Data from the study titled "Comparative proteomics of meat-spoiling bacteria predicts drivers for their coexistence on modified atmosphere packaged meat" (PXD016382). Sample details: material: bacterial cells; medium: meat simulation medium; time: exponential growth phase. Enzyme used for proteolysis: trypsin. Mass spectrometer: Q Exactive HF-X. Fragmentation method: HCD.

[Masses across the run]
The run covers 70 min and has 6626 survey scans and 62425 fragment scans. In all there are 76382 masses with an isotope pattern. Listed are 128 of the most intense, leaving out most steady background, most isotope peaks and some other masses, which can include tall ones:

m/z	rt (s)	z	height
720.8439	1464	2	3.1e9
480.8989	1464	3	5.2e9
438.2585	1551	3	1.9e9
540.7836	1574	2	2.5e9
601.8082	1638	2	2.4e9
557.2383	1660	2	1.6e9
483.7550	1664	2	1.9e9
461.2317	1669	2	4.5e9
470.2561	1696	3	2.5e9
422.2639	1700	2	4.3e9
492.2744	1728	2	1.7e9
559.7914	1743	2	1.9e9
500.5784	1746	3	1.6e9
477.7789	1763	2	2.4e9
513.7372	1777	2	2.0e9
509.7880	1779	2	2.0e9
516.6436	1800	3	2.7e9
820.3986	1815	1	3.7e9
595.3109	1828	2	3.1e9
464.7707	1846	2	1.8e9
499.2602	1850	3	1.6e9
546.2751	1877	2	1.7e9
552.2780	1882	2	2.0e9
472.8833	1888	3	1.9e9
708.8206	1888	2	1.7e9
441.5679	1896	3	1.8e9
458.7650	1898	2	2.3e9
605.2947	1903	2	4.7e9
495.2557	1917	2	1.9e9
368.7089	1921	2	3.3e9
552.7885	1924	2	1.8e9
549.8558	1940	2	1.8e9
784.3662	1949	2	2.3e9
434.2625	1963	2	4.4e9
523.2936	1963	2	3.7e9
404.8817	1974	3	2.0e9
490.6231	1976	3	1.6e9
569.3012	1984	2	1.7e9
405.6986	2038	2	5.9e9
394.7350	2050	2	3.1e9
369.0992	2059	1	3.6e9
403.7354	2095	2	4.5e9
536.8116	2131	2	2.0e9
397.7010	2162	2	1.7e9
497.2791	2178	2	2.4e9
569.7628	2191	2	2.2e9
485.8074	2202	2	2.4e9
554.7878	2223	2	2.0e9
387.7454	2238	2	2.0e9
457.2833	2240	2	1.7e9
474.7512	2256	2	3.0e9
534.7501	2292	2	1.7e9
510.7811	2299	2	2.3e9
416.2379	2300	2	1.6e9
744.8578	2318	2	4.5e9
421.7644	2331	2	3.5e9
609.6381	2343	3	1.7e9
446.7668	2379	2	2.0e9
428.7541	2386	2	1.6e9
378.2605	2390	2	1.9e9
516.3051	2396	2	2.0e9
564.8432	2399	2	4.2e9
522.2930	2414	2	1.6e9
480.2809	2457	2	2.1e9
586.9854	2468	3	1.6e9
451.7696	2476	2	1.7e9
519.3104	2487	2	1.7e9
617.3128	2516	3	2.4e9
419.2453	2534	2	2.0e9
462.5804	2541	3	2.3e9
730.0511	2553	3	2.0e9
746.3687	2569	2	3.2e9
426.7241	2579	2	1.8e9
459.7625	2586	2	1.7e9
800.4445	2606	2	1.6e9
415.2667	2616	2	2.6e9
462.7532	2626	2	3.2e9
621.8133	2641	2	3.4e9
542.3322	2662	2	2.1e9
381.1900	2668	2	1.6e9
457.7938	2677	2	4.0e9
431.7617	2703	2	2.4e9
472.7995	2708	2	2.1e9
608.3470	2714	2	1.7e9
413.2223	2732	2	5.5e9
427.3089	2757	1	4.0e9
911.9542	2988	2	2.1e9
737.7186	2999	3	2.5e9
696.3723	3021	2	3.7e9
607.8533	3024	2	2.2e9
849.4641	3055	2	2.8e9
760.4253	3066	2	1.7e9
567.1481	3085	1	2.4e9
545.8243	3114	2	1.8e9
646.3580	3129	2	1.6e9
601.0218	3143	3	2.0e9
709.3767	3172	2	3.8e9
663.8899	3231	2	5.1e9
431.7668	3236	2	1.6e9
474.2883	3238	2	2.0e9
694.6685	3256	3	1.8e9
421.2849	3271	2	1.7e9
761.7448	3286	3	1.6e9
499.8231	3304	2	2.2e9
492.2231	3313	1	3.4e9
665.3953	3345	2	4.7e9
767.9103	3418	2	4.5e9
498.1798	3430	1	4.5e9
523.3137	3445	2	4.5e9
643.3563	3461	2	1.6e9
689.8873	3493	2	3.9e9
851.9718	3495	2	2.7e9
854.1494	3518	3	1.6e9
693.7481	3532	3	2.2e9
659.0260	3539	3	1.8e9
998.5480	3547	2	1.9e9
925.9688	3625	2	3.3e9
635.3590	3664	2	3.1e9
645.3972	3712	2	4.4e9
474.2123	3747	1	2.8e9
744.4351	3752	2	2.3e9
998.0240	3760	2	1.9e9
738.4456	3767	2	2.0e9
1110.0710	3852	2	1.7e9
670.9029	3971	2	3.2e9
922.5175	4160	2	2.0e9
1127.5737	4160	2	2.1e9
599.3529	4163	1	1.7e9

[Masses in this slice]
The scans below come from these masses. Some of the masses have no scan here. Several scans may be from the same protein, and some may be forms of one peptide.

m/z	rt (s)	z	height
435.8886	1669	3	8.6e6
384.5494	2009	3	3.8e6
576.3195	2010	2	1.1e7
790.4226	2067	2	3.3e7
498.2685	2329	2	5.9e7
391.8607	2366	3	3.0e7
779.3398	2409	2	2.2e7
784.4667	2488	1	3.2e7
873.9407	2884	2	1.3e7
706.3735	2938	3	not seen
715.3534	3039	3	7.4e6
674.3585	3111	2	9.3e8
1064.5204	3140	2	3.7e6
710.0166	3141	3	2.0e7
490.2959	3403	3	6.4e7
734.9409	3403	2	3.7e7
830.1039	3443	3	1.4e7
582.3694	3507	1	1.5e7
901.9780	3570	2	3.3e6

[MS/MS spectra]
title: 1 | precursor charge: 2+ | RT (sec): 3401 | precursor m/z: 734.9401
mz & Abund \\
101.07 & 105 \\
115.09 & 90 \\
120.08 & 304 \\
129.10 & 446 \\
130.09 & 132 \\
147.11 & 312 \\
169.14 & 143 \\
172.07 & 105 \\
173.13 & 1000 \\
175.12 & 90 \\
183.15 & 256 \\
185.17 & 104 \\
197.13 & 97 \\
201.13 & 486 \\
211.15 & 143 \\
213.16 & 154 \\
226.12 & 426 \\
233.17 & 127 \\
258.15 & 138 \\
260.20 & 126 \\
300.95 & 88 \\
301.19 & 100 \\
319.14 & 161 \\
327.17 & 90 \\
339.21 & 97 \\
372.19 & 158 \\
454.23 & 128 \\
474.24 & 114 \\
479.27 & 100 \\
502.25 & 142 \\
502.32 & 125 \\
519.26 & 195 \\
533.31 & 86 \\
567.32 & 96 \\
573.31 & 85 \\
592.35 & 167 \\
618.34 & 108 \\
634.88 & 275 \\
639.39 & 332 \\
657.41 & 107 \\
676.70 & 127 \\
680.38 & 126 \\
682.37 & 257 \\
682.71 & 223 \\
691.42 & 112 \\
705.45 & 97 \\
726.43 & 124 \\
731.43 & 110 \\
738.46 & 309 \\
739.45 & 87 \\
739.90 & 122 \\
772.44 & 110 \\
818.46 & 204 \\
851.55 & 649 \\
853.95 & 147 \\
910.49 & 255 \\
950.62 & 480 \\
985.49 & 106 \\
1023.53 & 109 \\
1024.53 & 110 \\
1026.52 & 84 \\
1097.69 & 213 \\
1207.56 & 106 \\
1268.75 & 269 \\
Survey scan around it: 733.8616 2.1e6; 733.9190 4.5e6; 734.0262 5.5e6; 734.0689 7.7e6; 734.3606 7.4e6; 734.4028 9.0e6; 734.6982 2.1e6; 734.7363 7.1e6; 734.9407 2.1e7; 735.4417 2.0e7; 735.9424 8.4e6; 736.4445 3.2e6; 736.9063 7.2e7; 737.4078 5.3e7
Explained peaks:
147.11 → y1 +K
260.20 → y2 +I
639.39 → y5 +HEL
738.46 → y6 +V
851.55 → y7 +L
950.62 → y8 +V
1097.69 → y9 +F
1268.75 → y11 +GN
634.88 → y11^2
691.42 → y12^2 +L
201.13 → b2 +SL
258.15 → b3 +G
372.19 → b4 +N
519.26 → b5 +F
129.10 → y1-H2O
130.09 → y1-NH3
173.13 → a2
726.43 → p-NH3^2
172.07 → int. GN
185.17 → int. VL-CO
213.16 → int. VL
319.14 → int. GNF
479.27 → int. LVHE
120.08 → immonium F
Candidates, best first:
  SLGNFVLVHELIK, probability 99%
Source protein: Cysteine--tRNA ligase (cysS, A0AAW9JV84)

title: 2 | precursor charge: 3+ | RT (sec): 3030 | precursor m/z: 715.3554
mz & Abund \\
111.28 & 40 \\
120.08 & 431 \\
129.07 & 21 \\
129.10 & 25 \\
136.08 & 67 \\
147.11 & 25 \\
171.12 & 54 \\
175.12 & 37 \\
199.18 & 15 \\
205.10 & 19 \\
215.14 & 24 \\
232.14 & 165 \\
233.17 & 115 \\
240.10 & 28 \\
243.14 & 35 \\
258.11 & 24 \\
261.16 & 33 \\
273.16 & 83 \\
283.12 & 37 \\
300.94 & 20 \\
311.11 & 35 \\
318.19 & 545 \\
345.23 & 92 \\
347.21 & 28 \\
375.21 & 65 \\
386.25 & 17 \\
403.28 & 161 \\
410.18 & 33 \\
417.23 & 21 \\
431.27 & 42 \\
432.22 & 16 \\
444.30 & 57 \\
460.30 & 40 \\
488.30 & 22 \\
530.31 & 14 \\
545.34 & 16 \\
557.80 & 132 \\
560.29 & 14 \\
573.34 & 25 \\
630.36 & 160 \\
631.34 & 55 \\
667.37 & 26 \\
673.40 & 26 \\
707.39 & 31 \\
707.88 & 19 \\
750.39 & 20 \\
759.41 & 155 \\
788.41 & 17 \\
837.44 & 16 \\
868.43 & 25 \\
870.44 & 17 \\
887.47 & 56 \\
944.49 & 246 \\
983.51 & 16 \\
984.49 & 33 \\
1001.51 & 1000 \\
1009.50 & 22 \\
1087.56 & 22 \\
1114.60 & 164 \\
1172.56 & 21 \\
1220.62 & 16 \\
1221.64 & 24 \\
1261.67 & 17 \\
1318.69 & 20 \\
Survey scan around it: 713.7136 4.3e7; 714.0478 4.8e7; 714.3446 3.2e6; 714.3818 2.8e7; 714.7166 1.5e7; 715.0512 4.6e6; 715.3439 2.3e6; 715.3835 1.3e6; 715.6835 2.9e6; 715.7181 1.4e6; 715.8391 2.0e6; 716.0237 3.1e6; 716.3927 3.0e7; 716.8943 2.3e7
Explained peaks:
175.12 → y1 +R
417.23 → y4 +GNA
530.31 → y5 +I
667.37 → y6 +H
1220.62 → y10
759.41 → y13^2 +PTV
311.11 → b2 +M[+15.9949]Y
410.18 → b3 +V
750.39 → y13-H2O^2
283.12 → a2
136.08 → immonium Y
1221.64 → y10 iso1
Candidates, best first:
  M[+15.9949]YVC[+57.0215]GPTVYNYIHIGNAR, probability 90%
Source protein: Cysteine--tRNA ligase (cysS, A0AAW9JV84)

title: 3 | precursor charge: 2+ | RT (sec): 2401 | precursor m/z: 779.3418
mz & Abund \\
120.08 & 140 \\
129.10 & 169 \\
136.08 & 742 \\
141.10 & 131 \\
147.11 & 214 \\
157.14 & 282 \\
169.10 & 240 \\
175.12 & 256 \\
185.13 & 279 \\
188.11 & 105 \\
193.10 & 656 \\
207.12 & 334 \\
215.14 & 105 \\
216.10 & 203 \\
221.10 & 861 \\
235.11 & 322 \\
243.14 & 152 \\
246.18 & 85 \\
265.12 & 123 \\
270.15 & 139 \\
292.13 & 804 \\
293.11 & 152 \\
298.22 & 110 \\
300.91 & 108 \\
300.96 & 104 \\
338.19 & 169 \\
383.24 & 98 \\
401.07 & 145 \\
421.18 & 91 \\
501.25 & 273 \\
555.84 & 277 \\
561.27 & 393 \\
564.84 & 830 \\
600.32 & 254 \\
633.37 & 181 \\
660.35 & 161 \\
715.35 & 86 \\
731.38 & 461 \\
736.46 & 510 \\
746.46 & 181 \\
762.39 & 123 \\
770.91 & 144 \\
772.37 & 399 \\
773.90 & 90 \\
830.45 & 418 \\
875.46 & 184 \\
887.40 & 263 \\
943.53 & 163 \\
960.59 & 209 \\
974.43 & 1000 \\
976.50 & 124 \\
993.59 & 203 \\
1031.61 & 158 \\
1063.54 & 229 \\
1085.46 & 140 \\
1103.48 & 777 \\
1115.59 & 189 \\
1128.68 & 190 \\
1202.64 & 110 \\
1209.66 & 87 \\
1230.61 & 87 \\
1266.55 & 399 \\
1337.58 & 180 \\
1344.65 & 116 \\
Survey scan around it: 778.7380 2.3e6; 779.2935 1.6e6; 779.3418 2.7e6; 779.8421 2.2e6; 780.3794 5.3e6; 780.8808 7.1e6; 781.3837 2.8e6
Explained peaks:
175.12 → y1 +R
338.19 → y2 +Y
501.25 → y3 +Y
600.32 → y4 +V
715.35 → y5 +D
772.37 → y6 +G
887.40 → y7 +D
974.43 → y8 +S
1103.48 → y9 +E
1266.55 → y10 +Y
1337.58 → y11 +A
221.10 → b2 +GY
292.13 → b3 +A
1085.46 → y9-H2O
193.10 → a2
207.12 → int. YA-CO
235.11 → int. YA
136.08 → immonium Y
Candidates, best first:
  GYAYESDGDVYYR, probability 99%
Source protein: Cysteine--tRNA ligase (cysS, A0AAW9JV84)

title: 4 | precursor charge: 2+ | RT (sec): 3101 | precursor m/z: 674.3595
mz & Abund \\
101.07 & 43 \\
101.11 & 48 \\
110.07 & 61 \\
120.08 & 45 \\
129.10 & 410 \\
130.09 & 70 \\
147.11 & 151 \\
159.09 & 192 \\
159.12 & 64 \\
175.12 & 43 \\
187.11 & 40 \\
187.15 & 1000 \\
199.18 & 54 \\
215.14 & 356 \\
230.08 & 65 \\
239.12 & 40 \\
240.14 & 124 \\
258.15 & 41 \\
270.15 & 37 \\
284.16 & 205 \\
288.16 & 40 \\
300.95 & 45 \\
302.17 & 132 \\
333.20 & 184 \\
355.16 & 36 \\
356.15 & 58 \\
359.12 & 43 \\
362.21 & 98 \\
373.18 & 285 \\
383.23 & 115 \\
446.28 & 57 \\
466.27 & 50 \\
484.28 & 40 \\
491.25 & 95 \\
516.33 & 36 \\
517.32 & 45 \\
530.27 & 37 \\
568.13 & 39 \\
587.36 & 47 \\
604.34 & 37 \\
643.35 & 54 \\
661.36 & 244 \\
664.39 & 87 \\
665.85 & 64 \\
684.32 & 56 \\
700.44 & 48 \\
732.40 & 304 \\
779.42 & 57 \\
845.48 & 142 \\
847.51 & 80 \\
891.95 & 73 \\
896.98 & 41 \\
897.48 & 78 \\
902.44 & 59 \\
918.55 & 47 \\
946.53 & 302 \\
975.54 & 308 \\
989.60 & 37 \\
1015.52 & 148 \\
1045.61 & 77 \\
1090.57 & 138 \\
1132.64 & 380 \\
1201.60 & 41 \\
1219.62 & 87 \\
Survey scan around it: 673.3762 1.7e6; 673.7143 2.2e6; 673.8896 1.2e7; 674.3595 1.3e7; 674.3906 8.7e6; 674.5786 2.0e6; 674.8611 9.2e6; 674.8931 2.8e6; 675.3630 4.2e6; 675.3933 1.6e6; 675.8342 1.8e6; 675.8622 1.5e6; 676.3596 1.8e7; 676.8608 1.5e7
Explained peaks:
147.11 → y1 +K
333.20 → y2 +W
446.28 → y3 +L
517.32 → y4 +A
664.39 → y5 +F
779.42 → y6 +D
975.54 → y8 +PV
1090.57 → y9 +D
1219.62 → y10 +E
258.15 → b2 +KE
373.18 → b3 +D
684.32 → b6 +PVD
902.44 → b8 +FA
1015.52 → b9 +L
1201.60 → b10 +W
129.10 → y1-H2O
130.09 → y1-NH3
240.14 → b2-H2O
355.16 → b3-H2O
356.15 → b3-NH3
101.11 → a1
665.85 → p-NH3^2
530.27 → int. PVDFA
643.35 → int. PVDFAL
120.08 → immonium F
159.09 → immonium W
Candidates, best first:
  KEDPVDFALWK, probability 99%
Source protein: Cysteine--tRNA ligase (cysS, A0AAW9JV84)
Probably mixed in: TISVTLAGIEGSAK/2 at m/z 673.89, with b2 215.14, b3 302.17, y4 362.21, y5 491.25, y6 604.34, y7 661.36, y8 732.40, y9 845.48, y10 946.53, y11 1045.61, y12 1132.64

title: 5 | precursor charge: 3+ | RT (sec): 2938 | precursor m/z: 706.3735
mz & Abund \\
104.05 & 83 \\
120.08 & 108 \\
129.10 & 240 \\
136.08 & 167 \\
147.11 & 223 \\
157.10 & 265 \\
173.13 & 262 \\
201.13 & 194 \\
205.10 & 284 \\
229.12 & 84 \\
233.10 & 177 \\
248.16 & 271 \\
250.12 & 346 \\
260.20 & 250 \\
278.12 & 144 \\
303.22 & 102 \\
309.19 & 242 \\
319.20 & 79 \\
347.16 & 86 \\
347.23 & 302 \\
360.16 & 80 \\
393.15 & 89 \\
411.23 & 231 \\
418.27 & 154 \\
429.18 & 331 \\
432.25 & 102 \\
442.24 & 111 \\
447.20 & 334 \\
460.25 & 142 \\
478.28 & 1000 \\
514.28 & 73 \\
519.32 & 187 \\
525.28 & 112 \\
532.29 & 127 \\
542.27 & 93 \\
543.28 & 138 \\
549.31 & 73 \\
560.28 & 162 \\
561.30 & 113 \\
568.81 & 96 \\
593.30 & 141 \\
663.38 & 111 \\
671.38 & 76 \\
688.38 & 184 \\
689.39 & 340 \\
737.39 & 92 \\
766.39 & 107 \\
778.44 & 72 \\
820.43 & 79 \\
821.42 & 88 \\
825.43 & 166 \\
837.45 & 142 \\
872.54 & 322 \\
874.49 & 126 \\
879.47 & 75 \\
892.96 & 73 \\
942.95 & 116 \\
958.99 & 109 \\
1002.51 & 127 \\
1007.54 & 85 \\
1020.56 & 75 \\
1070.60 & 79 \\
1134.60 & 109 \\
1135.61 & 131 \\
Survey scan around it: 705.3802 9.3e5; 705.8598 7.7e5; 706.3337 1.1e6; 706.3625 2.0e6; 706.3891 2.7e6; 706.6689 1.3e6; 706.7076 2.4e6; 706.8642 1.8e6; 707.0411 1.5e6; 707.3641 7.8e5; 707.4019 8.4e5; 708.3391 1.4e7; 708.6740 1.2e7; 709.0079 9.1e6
Explained peaks:
147.11 → y1 +K
874.49 → y8
737.39 → y13^2
837.45 → y15^2 +SI
958.99 → y17^2 +DQ
1002.51 → y18^2 +S
201.13 → b2 +LS
129.10 → y1-H2O
892.96 → y16-NH3^2
173.13 → a2
Candidates, best first:
  LSDQSIDELEIGASNRLEK, probability 90%
Source protein: Cysteine--tRNA ligase (cysS, A0AAW9JV84)

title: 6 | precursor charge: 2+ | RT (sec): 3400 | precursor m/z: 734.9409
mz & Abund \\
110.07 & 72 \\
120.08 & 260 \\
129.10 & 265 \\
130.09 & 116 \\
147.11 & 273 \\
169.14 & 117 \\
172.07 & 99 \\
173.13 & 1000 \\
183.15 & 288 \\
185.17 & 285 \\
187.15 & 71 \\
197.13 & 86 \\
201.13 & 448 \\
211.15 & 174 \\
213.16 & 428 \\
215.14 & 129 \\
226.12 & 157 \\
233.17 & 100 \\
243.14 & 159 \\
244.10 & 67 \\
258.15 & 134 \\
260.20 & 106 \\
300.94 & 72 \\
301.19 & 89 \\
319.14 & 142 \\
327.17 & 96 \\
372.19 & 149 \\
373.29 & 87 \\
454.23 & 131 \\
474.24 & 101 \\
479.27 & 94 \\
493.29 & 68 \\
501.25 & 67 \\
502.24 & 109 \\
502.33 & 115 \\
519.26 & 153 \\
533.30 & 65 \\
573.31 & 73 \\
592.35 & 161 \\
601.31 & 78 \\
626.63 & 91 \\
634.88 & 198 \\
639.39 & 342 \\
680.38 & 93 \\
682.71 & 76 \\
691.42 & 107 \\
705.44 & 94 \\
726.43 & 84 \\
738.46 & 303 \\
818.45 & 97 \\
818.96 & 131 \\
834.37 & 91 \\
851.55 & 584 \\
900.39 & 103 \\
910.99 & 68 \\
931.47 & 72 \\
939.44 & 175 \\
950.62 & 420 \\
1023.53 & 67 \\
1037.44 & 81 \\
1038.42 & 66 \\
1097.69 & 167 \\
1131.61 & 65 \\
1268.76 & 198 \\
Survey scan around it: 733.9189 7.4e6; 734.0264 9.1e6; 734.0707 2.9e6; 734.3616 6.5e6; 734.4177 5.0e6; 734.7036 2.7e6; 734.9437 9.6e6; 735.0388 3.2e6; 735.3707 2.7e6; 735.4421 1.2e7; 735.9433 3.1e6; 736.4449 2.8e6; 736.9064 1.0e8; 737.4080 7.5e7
Same precursor as scan 1 and at about the same time. The peaks in common include that scan's y5, y6, y7, y8, y9, y11, y11^2 and y12^2.
Explained peaks:
147.11 → y1 +K
260.20 → y2 +I
373.29 → y3 +L
502.33 → y4 +E
639.39 → y5 +H
738.46 → y6 +V
851.55 → y7 +L
950.62 → y8 +V
1097.69 → y9 +F
1268.76 → y11 +GN
634.88 → y11^2
691.42 → y12^2 +L
201.13 → b2 +SL
258.15 → b3 +G
372.19 → b4 +N
519.26 → b5 +F
129.10 → y1-H2O
130.09 → y1-NH3
501.25 → b5-H2O
502.24 → b5-NH3
601.31 → b6-NH3
173.13 → a2
726.43 → p-NH3^2
172.07 → int. GN
185.17 → int. VL-CO
213.16 → int. VL
215.14 → int. EL-CO
243.14 → int. EL
319.14 → int. GNF
479.27 → int. LVHE
493.29 → int. HELI
110.07 → immonium H
120.08 → immonium F
Candidates, best first:
  SLGNFVLVHELIK, probability 99%
Source protein: Cysteine--tRNA ligase (cysS, A0AAW9JV84)

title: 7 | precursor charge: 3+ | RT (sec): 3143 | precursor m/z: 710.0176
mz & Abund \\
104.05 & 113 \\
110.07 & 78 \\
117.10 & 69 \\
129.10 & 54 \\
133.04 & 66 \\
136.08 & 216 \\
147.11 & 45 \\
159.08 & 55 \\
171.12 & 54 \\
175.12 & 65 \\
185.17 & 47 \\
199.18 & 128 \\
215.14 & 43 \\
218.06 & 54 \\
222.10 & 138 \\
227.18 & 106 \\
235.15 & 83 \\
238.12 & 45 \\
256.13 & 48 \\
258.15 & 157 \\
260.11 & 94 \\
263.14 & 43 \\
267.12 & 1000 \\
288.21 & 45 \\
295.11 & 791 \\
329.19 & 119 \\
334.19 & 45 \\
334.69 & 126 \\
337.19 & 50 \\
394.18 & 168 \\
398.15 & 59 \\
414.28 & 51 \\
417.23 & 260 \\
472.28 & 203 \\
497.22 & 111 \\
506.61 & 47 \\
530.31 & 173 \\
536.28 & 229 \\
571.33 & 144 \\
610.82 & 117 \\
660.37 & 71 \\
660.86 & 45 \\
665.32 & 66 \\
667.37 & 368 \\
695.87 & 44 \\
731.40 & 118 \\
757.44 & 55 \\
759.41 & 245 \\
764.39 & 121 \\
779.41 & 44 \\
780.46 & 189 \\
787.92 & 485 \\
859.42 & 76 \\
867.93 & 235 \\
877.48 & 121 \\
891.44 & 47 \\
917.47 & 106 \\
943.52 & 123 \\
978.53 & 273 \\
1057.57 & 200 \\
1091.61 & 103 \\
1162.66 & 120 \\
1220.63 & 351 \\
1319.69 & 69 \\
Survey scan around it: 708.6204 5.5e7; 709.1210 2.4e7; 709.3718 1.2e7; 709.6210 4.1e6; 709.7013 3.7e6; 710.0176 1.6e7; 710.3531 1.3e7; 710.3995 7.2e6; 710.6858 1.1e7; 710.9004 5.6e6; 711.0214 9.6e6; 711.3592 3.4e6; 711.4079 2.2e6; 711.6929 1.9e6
Relative to scan 2, this peptide measures about 16.01 Da lighter. The peaks in common include scan 2's y1, y4, y5, y6, y10 and y13^2.
Explained peaks:
175.12 → y1 +R
417.23 → y4 +GNA
530.31 → y5 +I
667.37 → y6 +H
334.19 → y6^2
780.46 → y7 +I
943.52 → y8 +Y
1057.57 → y9 +N
1220.63 → y10 +Y
610.82 → y10^2
759.41 → y13^2 +PTV
787.92 → y14^2 +G
867.93 → y15^2 +C[+57.0215]
917.47 → y16^2 +V
295.11 → b2 +MY
394.18 → b3 +V
779.41 → y14-NH3^2
859.42 → y15-NH3^2
267.12 → a2
171.12 → int. IG
218.06 → int. C[+57.0215]G
235.15 → int. YV-CO
238.12 → int. GPT-H2O
256.13 → int. GPT
260.11 → int. VC[+57.0215]
263.14 → int. YV
104.05 → immonium M
110.07 → immonium H
133.04 → immonium C(cam)
136.08 → immonium Y
Candidates, best first:
  MYVC[+57.0215]GPTVYNYIHIGNAR, probability 99%
Source protein: Cysteine--tRNA ligase (cysS, A0AAW9JV84)
Probably mixed in: TGVALTLVEPYEK/2 at m/z 710.40, with y1 147.11, b2 159.08, b3 258.15, b4 329.19, y4 536.28, y5 665.32, y6 764.39, y7 877.48, y8 978.53, y9 1091.61, y10 1162.66

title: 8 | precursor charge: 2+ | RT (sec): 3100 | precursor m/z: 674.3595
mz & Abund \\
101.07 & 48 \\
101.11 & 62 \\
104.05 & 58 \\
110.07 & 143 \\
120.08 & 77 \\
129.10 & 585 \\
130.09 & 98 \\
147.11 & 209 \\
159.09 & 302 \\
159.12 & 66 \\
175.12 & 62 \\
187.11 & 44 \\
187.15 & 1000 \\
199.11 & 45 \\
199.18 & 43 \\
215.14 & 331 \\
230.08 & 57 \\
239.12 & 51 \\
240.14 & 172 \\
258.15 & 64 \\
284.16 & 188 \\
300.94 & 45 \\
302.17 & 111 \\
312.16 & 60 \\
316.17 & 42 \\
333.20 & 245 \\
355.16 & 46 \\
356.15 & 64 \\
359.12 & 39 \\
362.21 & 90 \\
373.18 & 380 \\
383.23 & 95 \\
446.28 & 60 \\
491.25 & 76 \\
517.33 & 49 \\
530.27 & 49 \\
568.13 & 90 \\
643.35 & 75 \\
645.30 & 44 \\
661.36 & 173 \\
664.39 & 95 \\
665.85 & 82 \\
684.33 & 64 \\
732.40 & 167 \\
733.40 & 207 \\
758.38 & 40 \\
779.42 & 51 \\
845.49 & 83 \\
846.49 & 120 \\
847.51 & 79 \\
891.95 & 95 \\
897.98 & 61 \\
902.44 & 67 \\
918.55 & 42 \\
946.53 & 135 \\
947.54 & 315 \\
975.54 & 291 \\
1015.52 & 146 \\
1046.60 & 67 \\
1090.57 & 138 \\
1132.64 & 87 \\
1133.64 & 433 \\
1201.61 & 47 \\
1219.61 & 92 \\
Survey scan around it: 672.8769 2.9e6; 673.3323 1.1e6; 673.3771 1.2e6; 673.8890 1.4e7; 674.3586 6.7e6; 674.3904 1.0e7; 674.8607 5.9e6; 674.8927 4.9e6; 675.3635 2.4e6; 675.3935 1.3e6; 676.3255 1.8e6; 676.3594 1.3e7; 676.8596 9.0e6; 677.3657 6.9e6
The same precursor as scan 4 and at about the same time. The peaks in common include that scan's y1, y2, y3, y5, y6, y8, y9 and y10.
Explained peaks:
147.11 → y1 +K
333.20 → y2 +W
446.28 → y3 +L
664.39 → y5 +FA
779.42 → y6 +D
975.54 → y8 +PV
1090.57 → y9 +D
1219.61 → y10 +E
258.15 → b2 +KE
373.18 → b3 +D
684.33 → b6 +PVD
902.44 → b8 +FA
1015.52 → b9 +L
1201.61 → b10 +W
129.10 → y1-H2O
130.09 → y1-NH3
316.17 → y2-NH3
240.14 → b2-H2O
355.16 → b3-H2O
356.15 → b3-NH3
101.11 → a1
665.85 → p-NH3^2
312.16 → int. DPV
530.27 → int. PVDFA
643.35 → int. PVDFAL
120.08 → immonium F
159.09 → immonium W
Candidates, best first:
  KEDPVDFALWK, probability 99%
Source protein: Cysteine--tRNA ligase (cysS, A0AAW9JV84)
Probably mixed in: TISVTLAGIEGSAK/2 at m/z 673.89, with b2 215.14, b3 302.17, y4 362.21, y5 491.25, y7 661.36, y8 732.40, y9 845.49, y10 946.53, y12 1132.64

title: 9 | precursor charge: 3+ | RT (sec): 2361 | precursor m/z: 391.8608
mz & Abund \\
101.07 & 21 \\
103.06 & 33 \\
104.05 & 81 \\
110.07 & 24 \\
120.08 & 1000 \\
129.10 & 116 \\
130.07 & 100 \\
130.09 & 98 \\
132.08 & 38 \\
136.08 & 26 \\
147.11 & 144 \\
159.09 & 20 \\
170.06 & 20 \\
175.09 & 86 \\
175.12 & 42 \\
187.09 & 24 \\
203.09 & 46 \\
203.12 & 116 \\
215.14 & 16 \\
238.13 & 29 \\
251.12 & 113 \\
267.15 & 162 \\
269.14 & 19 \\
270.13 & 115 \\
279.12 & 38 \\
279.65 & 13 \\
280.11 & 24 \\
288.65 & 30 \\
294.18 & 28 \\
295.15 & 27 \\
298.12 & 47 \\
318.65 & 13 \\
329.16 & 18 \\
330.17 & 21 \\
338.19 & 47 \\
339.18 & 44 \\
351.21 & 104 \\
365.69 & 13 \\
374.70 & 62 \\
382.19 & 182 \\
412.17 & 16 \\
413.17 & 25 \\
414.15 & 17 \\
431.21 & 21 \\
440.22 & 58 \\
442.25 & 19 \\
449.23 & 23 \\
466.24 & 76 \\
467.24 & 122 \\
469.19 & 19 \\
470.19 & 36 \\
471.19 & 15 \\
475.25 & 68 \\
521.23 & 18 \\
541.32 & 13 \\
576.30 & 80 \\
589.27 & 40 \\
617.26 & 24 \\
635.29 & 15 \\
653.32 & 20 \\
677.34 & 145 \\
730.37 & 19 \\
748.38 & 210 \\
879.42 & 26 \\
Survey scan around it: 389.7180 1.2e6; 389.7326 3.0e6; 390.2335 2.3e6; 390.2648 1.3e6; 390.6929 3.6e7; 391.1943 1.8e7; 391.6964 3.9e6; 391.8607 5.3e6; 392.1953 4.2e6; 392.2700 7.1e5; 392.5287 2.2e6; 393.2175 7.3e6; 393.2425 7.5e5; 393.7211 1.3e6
Explained peaks:
175.12 → y1 +R
338.19 → y2 +Y
475.25 → y3 +H
238.13 → y3^2
576.30 → y4 +T
288.65 → y4^2
677.34 → y5 +T
339.18 → y5^2
748.38 → y6 +A
374.70 → y6^2
879.42 → y7 +M
440.22 → y7^2
295.15 → b2 +FF
279.65 → y4-H2O^2
330.17 → y5-H2O^2
730.37 → y6-H2O
365.69 → y6-H2O^2
431.21 → y7-H2O^2
267.15 → a2
175.09 → int. MA-CO
203.09 → int. MA
251.12 → int. FM-CO
279.12 → int. FM
104.05 → immonium M
110.07 → immonium H
120.08 → immonium F
136.08 → immonium Y
Candidates, best first:
  FFMATTHYR, probability 99%
Source protein: Cysteine--tRNA ligase (cysS, A0AAW9JV84)

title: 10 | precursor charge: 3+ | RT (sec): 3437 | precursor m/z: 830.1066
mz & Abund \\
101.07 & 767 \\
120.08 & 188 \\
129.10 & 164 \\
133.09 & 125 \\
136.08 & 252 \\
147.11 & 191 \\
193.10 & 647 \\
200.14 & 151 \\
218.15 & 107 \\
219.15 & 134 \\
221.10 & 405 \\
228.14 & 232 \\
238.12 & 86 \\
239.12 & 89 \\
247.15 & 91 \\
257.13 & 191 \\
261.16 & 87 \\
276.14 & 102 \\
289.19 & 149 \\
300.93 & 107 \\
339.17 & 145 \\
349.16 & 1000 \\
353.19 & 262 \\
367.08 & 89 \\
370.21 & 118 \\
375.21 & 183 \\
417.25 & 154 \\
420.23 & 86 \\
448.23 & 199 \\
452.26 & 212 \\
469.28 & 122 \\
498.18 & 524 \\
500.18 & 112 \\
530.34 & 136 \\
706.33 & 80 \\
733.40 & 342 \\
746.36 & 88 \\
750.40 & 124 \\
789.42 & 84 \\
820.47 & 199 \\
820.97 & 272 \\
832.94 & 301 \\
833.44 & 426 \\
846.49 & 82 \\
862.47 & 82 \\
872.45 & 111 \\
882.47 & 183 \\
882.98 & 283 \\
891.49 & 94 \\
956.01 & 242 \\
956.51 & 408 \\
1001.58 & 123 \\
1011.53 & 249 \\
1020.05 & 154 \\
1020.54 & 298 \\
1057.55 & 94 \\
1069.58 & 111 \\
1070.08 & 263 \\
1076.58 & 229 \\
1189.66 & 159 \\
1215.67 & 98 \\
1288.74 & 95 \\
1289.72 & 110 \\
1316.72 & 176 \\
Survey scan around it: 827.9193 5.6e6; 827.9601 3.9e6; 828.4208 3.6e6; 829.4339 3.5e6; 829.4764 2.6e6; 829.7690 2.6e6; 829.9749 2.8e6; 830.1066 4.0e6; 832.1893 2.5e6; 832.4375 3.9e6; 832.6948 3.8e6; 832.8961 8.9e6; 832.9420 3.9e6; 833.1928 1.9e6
Explained peaks:
147.11 → y1 +K
218.15 → y2 +A
289.19 → y3 +A
417.25 → y4 +Q
530.34 → y5 +I
1001.58 → y9
1215.67 → y11 +DV
1316.72 → y12 +T
789.42 → y14^2 +NF
832.94 → y15^2 +S
882.47 → y16^2 +V
956.01 → y17^2 +F
1020.05 → y18^2 +Q
1069.58 → y19^2 +V
221.10 → b2 +GY
349.16 → b3 +Q
448.23 → b4 +V
129.10 → y1-H2O
200.14 → y2-H2O
1011.53 → y18-NH3^2
706.33 → b6-NH3
193.10 → a2
420.23 → a4
375.21 → int. VQF
101.07 → immonium Q
120.08 → immonium F
136.08 → immonium Y
833.44 → y15^2 iso1
882.98 → y16^2 iso1
956.51 → y17^2 iso1
1070.08 → y19^2 iso1
Candidates, best first:
  GYQVQFVSNFTDVDDKIIQAAK picked at isotope +2, probability 99%
Source protein: Cysteine--tRNA ligase (cysS, A0AAW9JV84)

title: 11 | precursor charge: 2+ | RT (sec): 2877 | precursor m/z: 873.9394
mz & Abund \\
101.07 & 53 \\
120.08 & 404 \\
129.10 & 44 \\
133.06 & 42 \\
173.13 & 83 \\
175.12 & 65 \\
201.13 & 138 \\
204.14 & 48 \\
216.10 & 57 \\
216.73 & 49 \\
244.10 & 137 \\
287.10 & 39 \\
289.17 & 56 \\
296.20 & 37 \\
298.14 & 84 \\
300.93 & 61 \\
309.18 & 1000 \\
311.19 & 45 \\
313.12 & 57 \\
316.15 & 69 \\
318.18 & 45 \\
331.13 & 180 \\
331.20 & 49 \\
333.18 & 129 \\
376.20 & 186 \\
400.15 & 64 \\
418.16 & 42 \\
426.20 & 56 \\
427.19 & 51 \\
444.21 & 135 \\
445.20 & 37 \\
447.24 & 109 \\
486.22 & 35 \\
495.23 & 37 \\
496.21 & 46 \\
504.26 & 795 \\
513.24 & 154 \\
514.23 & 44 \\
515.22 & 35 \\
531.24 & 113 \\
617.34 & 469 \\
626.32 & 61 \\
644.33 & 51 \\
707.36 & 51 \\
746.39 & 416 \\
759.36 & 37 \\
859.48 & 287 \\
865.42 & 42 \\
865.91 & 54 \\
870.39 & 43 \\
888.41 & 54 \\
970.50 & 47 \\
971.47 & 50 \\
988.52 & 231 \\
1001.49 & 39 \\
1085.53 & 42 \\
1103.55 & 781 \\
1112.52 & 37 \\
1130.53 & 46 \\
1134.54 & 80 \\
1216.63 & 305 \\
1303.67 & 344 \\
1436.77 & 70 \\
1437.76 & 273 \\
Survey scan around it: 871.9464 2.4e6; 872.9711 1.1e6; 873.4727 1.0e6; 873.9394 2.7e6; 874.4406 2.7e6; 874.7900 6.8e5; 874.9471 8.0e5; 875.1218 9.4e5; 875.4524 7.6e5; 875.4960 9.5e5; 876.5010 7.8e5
Explained peaks:
175.12 → y1 +R
289.17 → y2 +N
376.20 → y3 +S
447.24 → y4 +A
504.26 → y5 +G
617.34 → y6 +I
746.39 → y7 +E
859.48 → y8 +L
988.52 → y9 +E
1103.55 → y10 +D
1216.63 → y11 +I
1303.67 → y12 +S
201.13 → b2 +LS
316.15 → b3 +D
444.21 → b4 +Q
531.24 → b5 +S
644.33 → b6 +I
759.36 → b7 +D
888.41 → b8 +E
1001.49 → b9 +L
1130.53 → b10 +E
970.50 → y9-H2O
1085.53 → y10-H2O
707.36 → y13-H2O^2
298.14 → b3-H2O
426.20 → b4-H2O
427.19 → b4-NH3
513.24 → b5-H2O
626.32 → b6-H2O
870.39 → b8-H2O
1112.52 → b10-H2O
173.13 → a2
865.42 → p-NH3^2
216.10 → int. QS
244.10 → int. DQ
313.12 → int. SDQ-H2O
331.13 → int. SDQ
418.16 → int. SDQS
445.20 → int. SIDE
101.07 → immonium Q
Candidates, best first:
  LSDQSIDELEIGASNR, probability 99%
Source protein: Cysteine--tRNA ligase (cysS, A0AAW9JV84)

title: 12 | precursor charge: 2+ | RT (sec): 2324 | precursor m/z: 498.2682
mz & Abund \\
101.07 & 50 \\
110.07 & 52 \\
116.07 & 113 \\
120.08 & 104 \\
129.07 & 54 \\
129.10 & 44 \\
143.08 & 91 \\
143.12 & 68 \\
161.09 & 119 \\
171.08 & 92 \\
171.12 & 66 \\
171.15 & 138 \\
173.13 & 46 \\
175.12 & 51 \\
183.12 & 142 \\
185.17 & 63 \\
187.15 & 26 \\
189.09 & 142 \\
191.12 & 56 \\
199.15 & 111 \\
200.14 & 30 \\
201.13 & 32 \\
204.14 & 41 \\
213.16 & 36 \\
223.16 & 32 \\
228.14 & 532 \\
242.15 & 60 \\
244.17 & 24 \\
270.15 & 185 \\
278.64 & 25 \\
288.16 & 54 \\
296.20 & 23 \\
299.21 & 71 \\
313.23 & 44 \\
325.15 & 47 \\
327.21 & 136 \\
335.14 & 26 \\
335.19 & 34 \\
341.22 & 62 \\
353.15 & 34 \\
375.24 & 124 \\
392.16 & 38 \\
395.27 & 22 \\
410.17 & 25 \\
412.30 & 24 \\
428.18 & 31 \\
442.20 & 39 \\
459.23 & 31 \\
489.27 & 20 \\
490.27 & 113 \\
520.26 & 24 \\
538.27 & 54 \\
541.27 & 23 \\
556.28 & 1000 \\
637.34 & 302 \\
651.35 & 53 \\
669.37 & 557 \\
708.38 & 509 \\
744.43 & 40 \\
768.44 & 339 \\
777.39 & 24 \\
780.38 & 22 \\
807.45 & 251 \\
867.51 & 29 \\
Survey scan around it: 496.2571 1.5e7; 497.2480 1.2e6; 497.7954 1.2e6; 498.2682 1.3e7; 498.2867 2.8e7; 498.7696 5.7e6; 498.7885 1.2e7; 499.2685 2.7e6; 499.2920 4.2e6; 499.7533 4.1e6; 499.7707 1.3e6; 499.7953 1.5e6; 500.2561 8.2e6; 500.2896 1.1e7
Explained peaks:
175.12 → y1 +R
375.24 → y3 +TV
490.27 → y4 +D
637.34 → y5 +F
708.38 → y6 +A
807.45 → y7 +V
189.09 → b2 +ST
288.16 → b3 +V
171.08 → b2-H2O
270.15 → b3-H2O
161.09 → a2
120.08 → immonium F
Candidates, best first:
  STVAFDTVR, probability 99%
Source protein: Cysteine--tRNA ligase (cysS, A0AAW9JV84)

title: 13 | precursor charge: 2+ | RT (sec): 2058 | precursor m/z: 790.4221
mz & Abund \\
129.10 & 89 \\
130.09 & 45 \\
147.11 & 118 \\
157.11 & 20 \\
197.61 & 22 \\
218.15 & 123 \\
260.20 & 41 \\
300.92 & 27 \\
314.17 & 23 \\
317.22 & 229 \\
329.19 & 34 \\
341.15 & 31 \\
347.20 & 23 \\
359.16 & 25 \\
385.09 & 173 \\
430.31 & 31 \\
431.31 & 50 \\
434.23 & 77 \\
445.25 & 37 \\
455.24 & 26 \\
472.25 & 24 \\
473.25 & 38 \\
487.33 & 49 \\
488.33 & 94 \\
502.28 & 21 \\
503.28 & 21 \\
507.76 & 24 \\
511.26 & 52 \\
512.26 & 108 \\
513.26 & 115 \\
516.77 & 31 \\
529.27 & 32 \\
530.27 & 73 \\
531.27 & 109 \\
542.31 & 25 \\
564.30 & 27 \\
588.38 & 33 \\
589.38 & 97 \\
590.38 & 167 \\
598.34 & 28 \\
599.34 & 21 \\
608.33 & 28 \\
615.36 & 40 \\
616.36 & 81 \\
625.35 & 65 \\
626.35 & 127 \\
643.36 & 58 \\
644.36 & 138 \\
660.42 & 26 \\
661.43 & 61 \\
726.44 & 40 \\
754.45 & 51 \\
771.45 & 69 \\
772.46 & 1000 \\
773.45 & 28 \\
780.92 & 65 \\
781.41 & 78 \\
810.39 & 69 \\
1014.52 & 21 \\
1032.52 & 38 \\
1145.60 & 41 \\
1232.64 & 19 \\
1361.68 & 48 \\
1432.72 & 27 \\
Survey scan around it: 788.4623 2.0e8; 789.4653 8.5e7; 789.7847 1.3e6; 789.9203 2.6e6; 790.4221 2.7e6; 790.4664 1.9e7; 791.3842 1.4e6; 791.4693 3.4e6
Explained peaks:
147.11 → y1 +K
218.15 → y2 +A
347.20 → y3 +E
434.23 → y4 +S
1032.52 → b9
516.77 → b9^2
1145.60 → b10 +I
1232.64 → b11 +S
1361.68 → b12 +E
1432.72 → b13 +A
129.10 → y1-H2O
130.09 → y1-NH3
329.19 → y3-H2O
599.34 → b5-H2O
1014.52 → b9-H2O
507.76 → b9-H2O^2
564.30 → b10-H2O^2
780.92 → p-H2O^2
781.41 → p-NH3^2
Candidates, best first:
  RPISYNEATISEAK picked at isotope +1, probability 90%
Source protein: Cysteine--tRNA ligase (cysS, A0AAW9JV84)

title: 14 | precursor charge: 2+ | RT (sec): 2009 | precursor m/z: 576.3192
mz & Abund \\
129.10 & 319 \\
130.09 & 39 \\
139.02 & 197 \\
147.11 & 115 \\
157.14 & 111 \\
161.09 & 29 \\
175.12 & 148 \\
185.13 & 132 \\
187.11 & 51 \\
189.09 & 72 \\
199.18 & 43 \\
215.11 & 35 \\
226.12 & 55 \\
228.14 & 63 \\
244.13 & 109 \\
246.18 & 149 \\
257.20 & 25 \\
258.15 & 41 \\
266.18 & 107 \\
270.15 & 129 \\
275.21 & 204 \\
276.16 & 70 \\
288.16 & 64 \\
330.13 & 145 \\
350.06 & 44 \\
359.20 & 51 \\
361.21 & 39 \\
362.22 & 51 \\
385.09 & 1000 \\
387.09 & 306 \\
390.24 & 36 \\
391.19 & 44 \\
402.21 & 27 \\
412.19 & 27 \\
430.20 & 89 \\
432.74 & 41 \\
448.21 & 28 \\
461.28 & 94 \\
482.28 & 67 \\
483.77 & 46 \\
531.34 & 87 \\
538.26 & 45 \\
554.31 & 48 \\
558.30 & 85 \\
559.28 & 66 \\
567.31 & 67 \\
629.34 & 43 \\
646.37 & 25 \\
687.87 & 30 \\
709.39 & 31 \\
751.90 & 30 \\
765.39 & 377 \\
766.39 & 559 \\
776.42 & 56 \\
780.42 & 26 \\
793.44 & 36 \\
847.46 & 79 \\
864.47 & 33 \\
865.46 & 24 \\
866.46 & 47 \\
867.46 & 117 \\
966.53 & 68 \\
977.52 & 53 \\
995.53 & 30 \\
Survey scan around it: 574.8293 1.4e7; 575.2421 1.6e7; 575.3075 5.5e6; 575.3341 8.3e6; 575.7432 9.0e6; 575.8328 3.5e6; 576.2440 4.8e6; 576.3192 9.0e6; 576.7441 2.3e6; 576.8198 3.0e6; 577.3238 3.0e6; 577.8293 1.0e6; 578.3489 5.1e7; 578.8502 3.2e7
Relative to scan 12, this peptide measures about 156.10 Da heavier. The peaks in common include scan 12's b2, b3 and y1. Moved by the same mass: that scan's y3 to 531.34 (y4 here), y4 to 646.37 (y5 here), y5 to 793.44 (y6 here), y6 to 864.47 (y7 here).
Explained peaks:
175.12 → y1 +R
531.34 → y4 +TVR
646.37 → y5 +D
793.44 → y6 +F
864.47 → y7 +A
432.74 → y7^2
482.28 → y8^2 +V
189.09 → b2 +ST
288.16 → b3 +V
359.20 → b4 +A
977.52 → b9
629.34 → y5-NH3
776.42 → y6-NH3
847.46 → y7-NH3
270.15 → b3-H2O
161.09 → a2
567.31 → p-H2O^2
Candidates, best first:
  STVAFDTVRR, probability 99%
Source protein: Cysteine--tRNA ligase (cysS, A0AAW9JV84)

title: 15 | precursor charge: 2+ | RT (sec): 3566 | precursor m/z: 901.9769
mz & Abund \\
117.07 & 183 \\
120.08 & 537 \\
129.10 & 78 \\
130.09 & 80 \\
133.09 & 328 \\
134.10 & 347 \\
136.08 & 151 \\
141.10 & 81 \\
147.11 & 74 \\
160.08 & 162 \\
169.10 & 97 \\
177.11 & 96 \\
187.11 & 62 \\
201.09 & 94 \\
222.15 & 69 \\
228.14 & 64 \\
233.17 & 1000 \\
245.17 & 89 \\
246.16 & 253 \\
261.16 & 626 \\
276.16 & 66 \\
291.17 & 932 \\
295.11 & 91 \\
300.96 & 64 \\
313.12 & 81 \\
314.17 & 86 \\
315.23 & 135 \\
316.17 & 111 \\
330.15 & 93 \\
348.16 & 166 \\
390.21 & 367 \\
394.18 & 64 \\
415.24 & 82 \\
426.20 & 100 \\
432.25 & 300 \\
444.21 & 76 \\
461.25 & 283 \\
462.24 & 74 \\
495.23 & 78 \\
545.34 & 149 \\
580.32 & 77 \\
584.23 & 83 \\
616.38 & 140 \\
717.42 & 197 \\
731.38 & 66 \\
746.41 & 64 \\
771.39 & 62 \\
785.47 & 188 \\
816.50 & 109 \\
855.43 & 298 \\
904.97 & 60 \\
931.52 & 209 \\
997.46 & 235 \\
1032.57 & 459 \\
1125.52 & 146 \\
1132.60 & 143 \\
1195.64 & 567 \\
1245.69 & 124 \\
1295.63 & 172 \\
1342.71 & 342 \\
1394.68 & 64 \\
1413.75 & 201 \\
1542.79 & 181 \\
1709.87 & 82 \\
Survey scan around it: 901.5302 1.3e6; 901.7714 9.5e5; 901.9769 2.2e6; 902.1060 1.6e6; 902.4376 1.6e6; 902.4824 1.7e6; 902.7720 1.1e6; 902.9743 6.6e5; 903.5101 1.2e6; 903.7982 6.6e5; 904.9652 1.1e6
Explained peaks:
147.11 → y1 +K
276.16 → y2 +E
432.25 → y4 +GV
545.34 → y5 +L
616.38 → y6 +A
717.42 → y7 +T
816.50 → y8 +V
931.52 → y9 +D
1032.57 → y10 +T
1195.64 → y11 +Y
1342.71 → y12 +F
1413.75 → y13 +A
1542.79 → y14 +E
261.16 → b2 +FI
390.21 → b3 +E
461.25 → b4 +A
771.39 → b6 +FY
129.10 → y1-H2O
130.09 → y1-NH3
233.17 → a2
201.09 → int. EA
314.17 → int. IEA
330.15 → int. EAF-H2O
348.16 → int. EAF
120.08 → immonium F
136.08 → immonium Y
Candidates, best first:
  FIEAFYTDVTALGVEK, probability 99%
Source protein: Cysteine--tRNA ligase (cysS, A0AAW9JV84)

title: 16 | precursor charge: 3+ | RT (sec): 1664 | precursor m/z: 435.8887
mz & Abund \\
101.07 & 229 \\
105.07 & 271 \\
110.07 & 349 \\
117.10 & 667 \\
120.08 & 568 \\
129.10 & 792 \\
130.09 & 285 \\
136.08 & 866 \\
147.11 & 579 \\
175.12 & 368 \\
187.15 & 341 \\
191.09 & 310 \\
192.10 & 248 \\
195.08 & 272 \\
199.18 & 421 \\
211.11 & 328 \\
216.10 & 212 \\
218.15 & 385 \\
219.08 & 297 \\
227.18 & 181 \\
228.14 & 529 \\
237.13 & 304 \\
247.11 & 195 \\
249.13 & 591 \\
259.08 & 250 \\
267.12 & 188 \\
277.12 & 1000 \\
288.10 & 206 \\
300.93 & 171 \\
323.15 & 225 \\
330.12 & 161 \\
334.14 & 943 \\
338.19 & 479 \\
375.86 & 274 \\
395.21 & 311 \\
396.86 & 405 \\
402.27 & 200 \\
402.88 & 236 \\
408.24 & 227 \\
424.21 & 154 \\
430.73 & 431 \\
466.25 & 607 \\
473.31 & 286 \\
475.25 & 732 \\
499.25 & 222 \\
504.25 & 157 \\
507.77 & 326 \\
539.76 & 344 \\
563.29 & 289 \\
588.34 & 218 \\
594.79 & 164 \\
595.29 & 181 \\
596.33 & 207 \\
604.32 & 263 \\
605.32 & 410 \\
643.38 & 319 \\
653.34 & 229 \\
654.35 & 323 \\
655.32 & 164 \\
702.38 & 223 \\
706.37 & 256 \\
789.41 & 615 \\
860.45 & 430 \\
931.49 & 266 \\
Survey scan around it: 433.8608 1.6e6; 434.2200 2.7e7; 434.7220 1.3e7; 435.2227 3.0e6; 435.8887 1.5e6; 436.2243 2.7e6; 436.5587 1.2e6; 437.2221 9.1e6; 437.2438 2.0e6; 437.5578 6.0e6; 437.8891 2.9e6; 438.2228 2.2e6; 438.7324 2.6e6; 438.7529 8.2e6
Explained peaks:
175.12 → y1 +R
338.19 → y2 +Y
475.25 → y3 +H
588.34 → y4 +L
702.38 → y5 +N
789.41 → y6 +S
395.21 → y6^2
860.45 → y7 +A
430.73 → y7^2
931.49 → y8 +A
466.25 → y8^2
539.76 → y9^2 +M[+15.9949]
228.14 → b2 +VQ
507.77 → y9-CH4SO^2
594.79 → y10-H2O^2
595.29 → y10-NH3^2
211.11 → b2-NH3
101.07 → immonium Q
110.07 → immonium H
136.08 → immonium Y
Candidates, best first:
  VQM[+15.9949]AASNLHYR, probability 99%
Source protein: Cysteine--tRNA ligase (cysS, A0AAW9JV84)

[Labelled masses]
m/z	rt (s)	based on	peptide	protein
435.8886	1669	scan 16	VQM[+15.9949]AASNLHYR	cysS
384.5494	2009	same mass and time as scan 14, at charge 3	STVAFDTVRR	cysS
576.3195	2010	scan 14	STVAFDTVRR	cysS
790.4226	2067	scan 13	RPISYNEATISEAK picked at isotope +1	cysS
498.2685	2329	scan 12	STVAFDTVR	cysS
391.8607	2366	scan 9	FFMATTHYR	cysS
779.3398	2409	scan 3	GYAYESDGDVYYR	cysS
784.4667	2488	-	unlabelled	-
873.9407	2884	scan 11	LSDQSIDELEIGASNR	cysS
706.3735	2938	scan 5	LSDQSIDELEIGASNRLEK	cysS
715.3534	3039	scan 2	M[+15.9949]YVC[+57.0215]GPTVYNYIHIGNAR	cysS
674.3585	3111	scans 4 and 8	KEDPVDFALWK	cysS
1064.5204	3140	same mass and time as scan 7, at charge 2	MYVC[+57.0215]GPTVYNYIHIGNAR	cysS
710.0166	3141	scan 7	MYVC[+57.0215]GPTVYNYIHIGNAR	cysS
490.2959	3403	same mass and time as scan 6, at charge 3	SLGNFVLVHELIK	cysS
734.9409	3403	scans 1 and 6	SLGNFVLVHELIK	cysS
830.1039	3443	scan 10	GYQVQFVSNFTDVDDKIIQAAK picked at isotope +2	cysS
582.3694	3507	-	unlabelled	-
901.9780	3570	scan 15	FIEAFYTDVTALGVEK	cysS

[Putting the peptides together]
- Scans 1, 2, 3, 4, 5, 6, 7, 8, 9, 10, 11, 12, 13, 14, 15 and 16: 13 peptides of Cysteine--tRNA ligase (cysS, A0AAW9JV84). These scans cover residues 25-52, 58-79, 92-107, 132-144, 154-172, 178-188, 273-285, 294-316 and 322-332 of its 469 residues.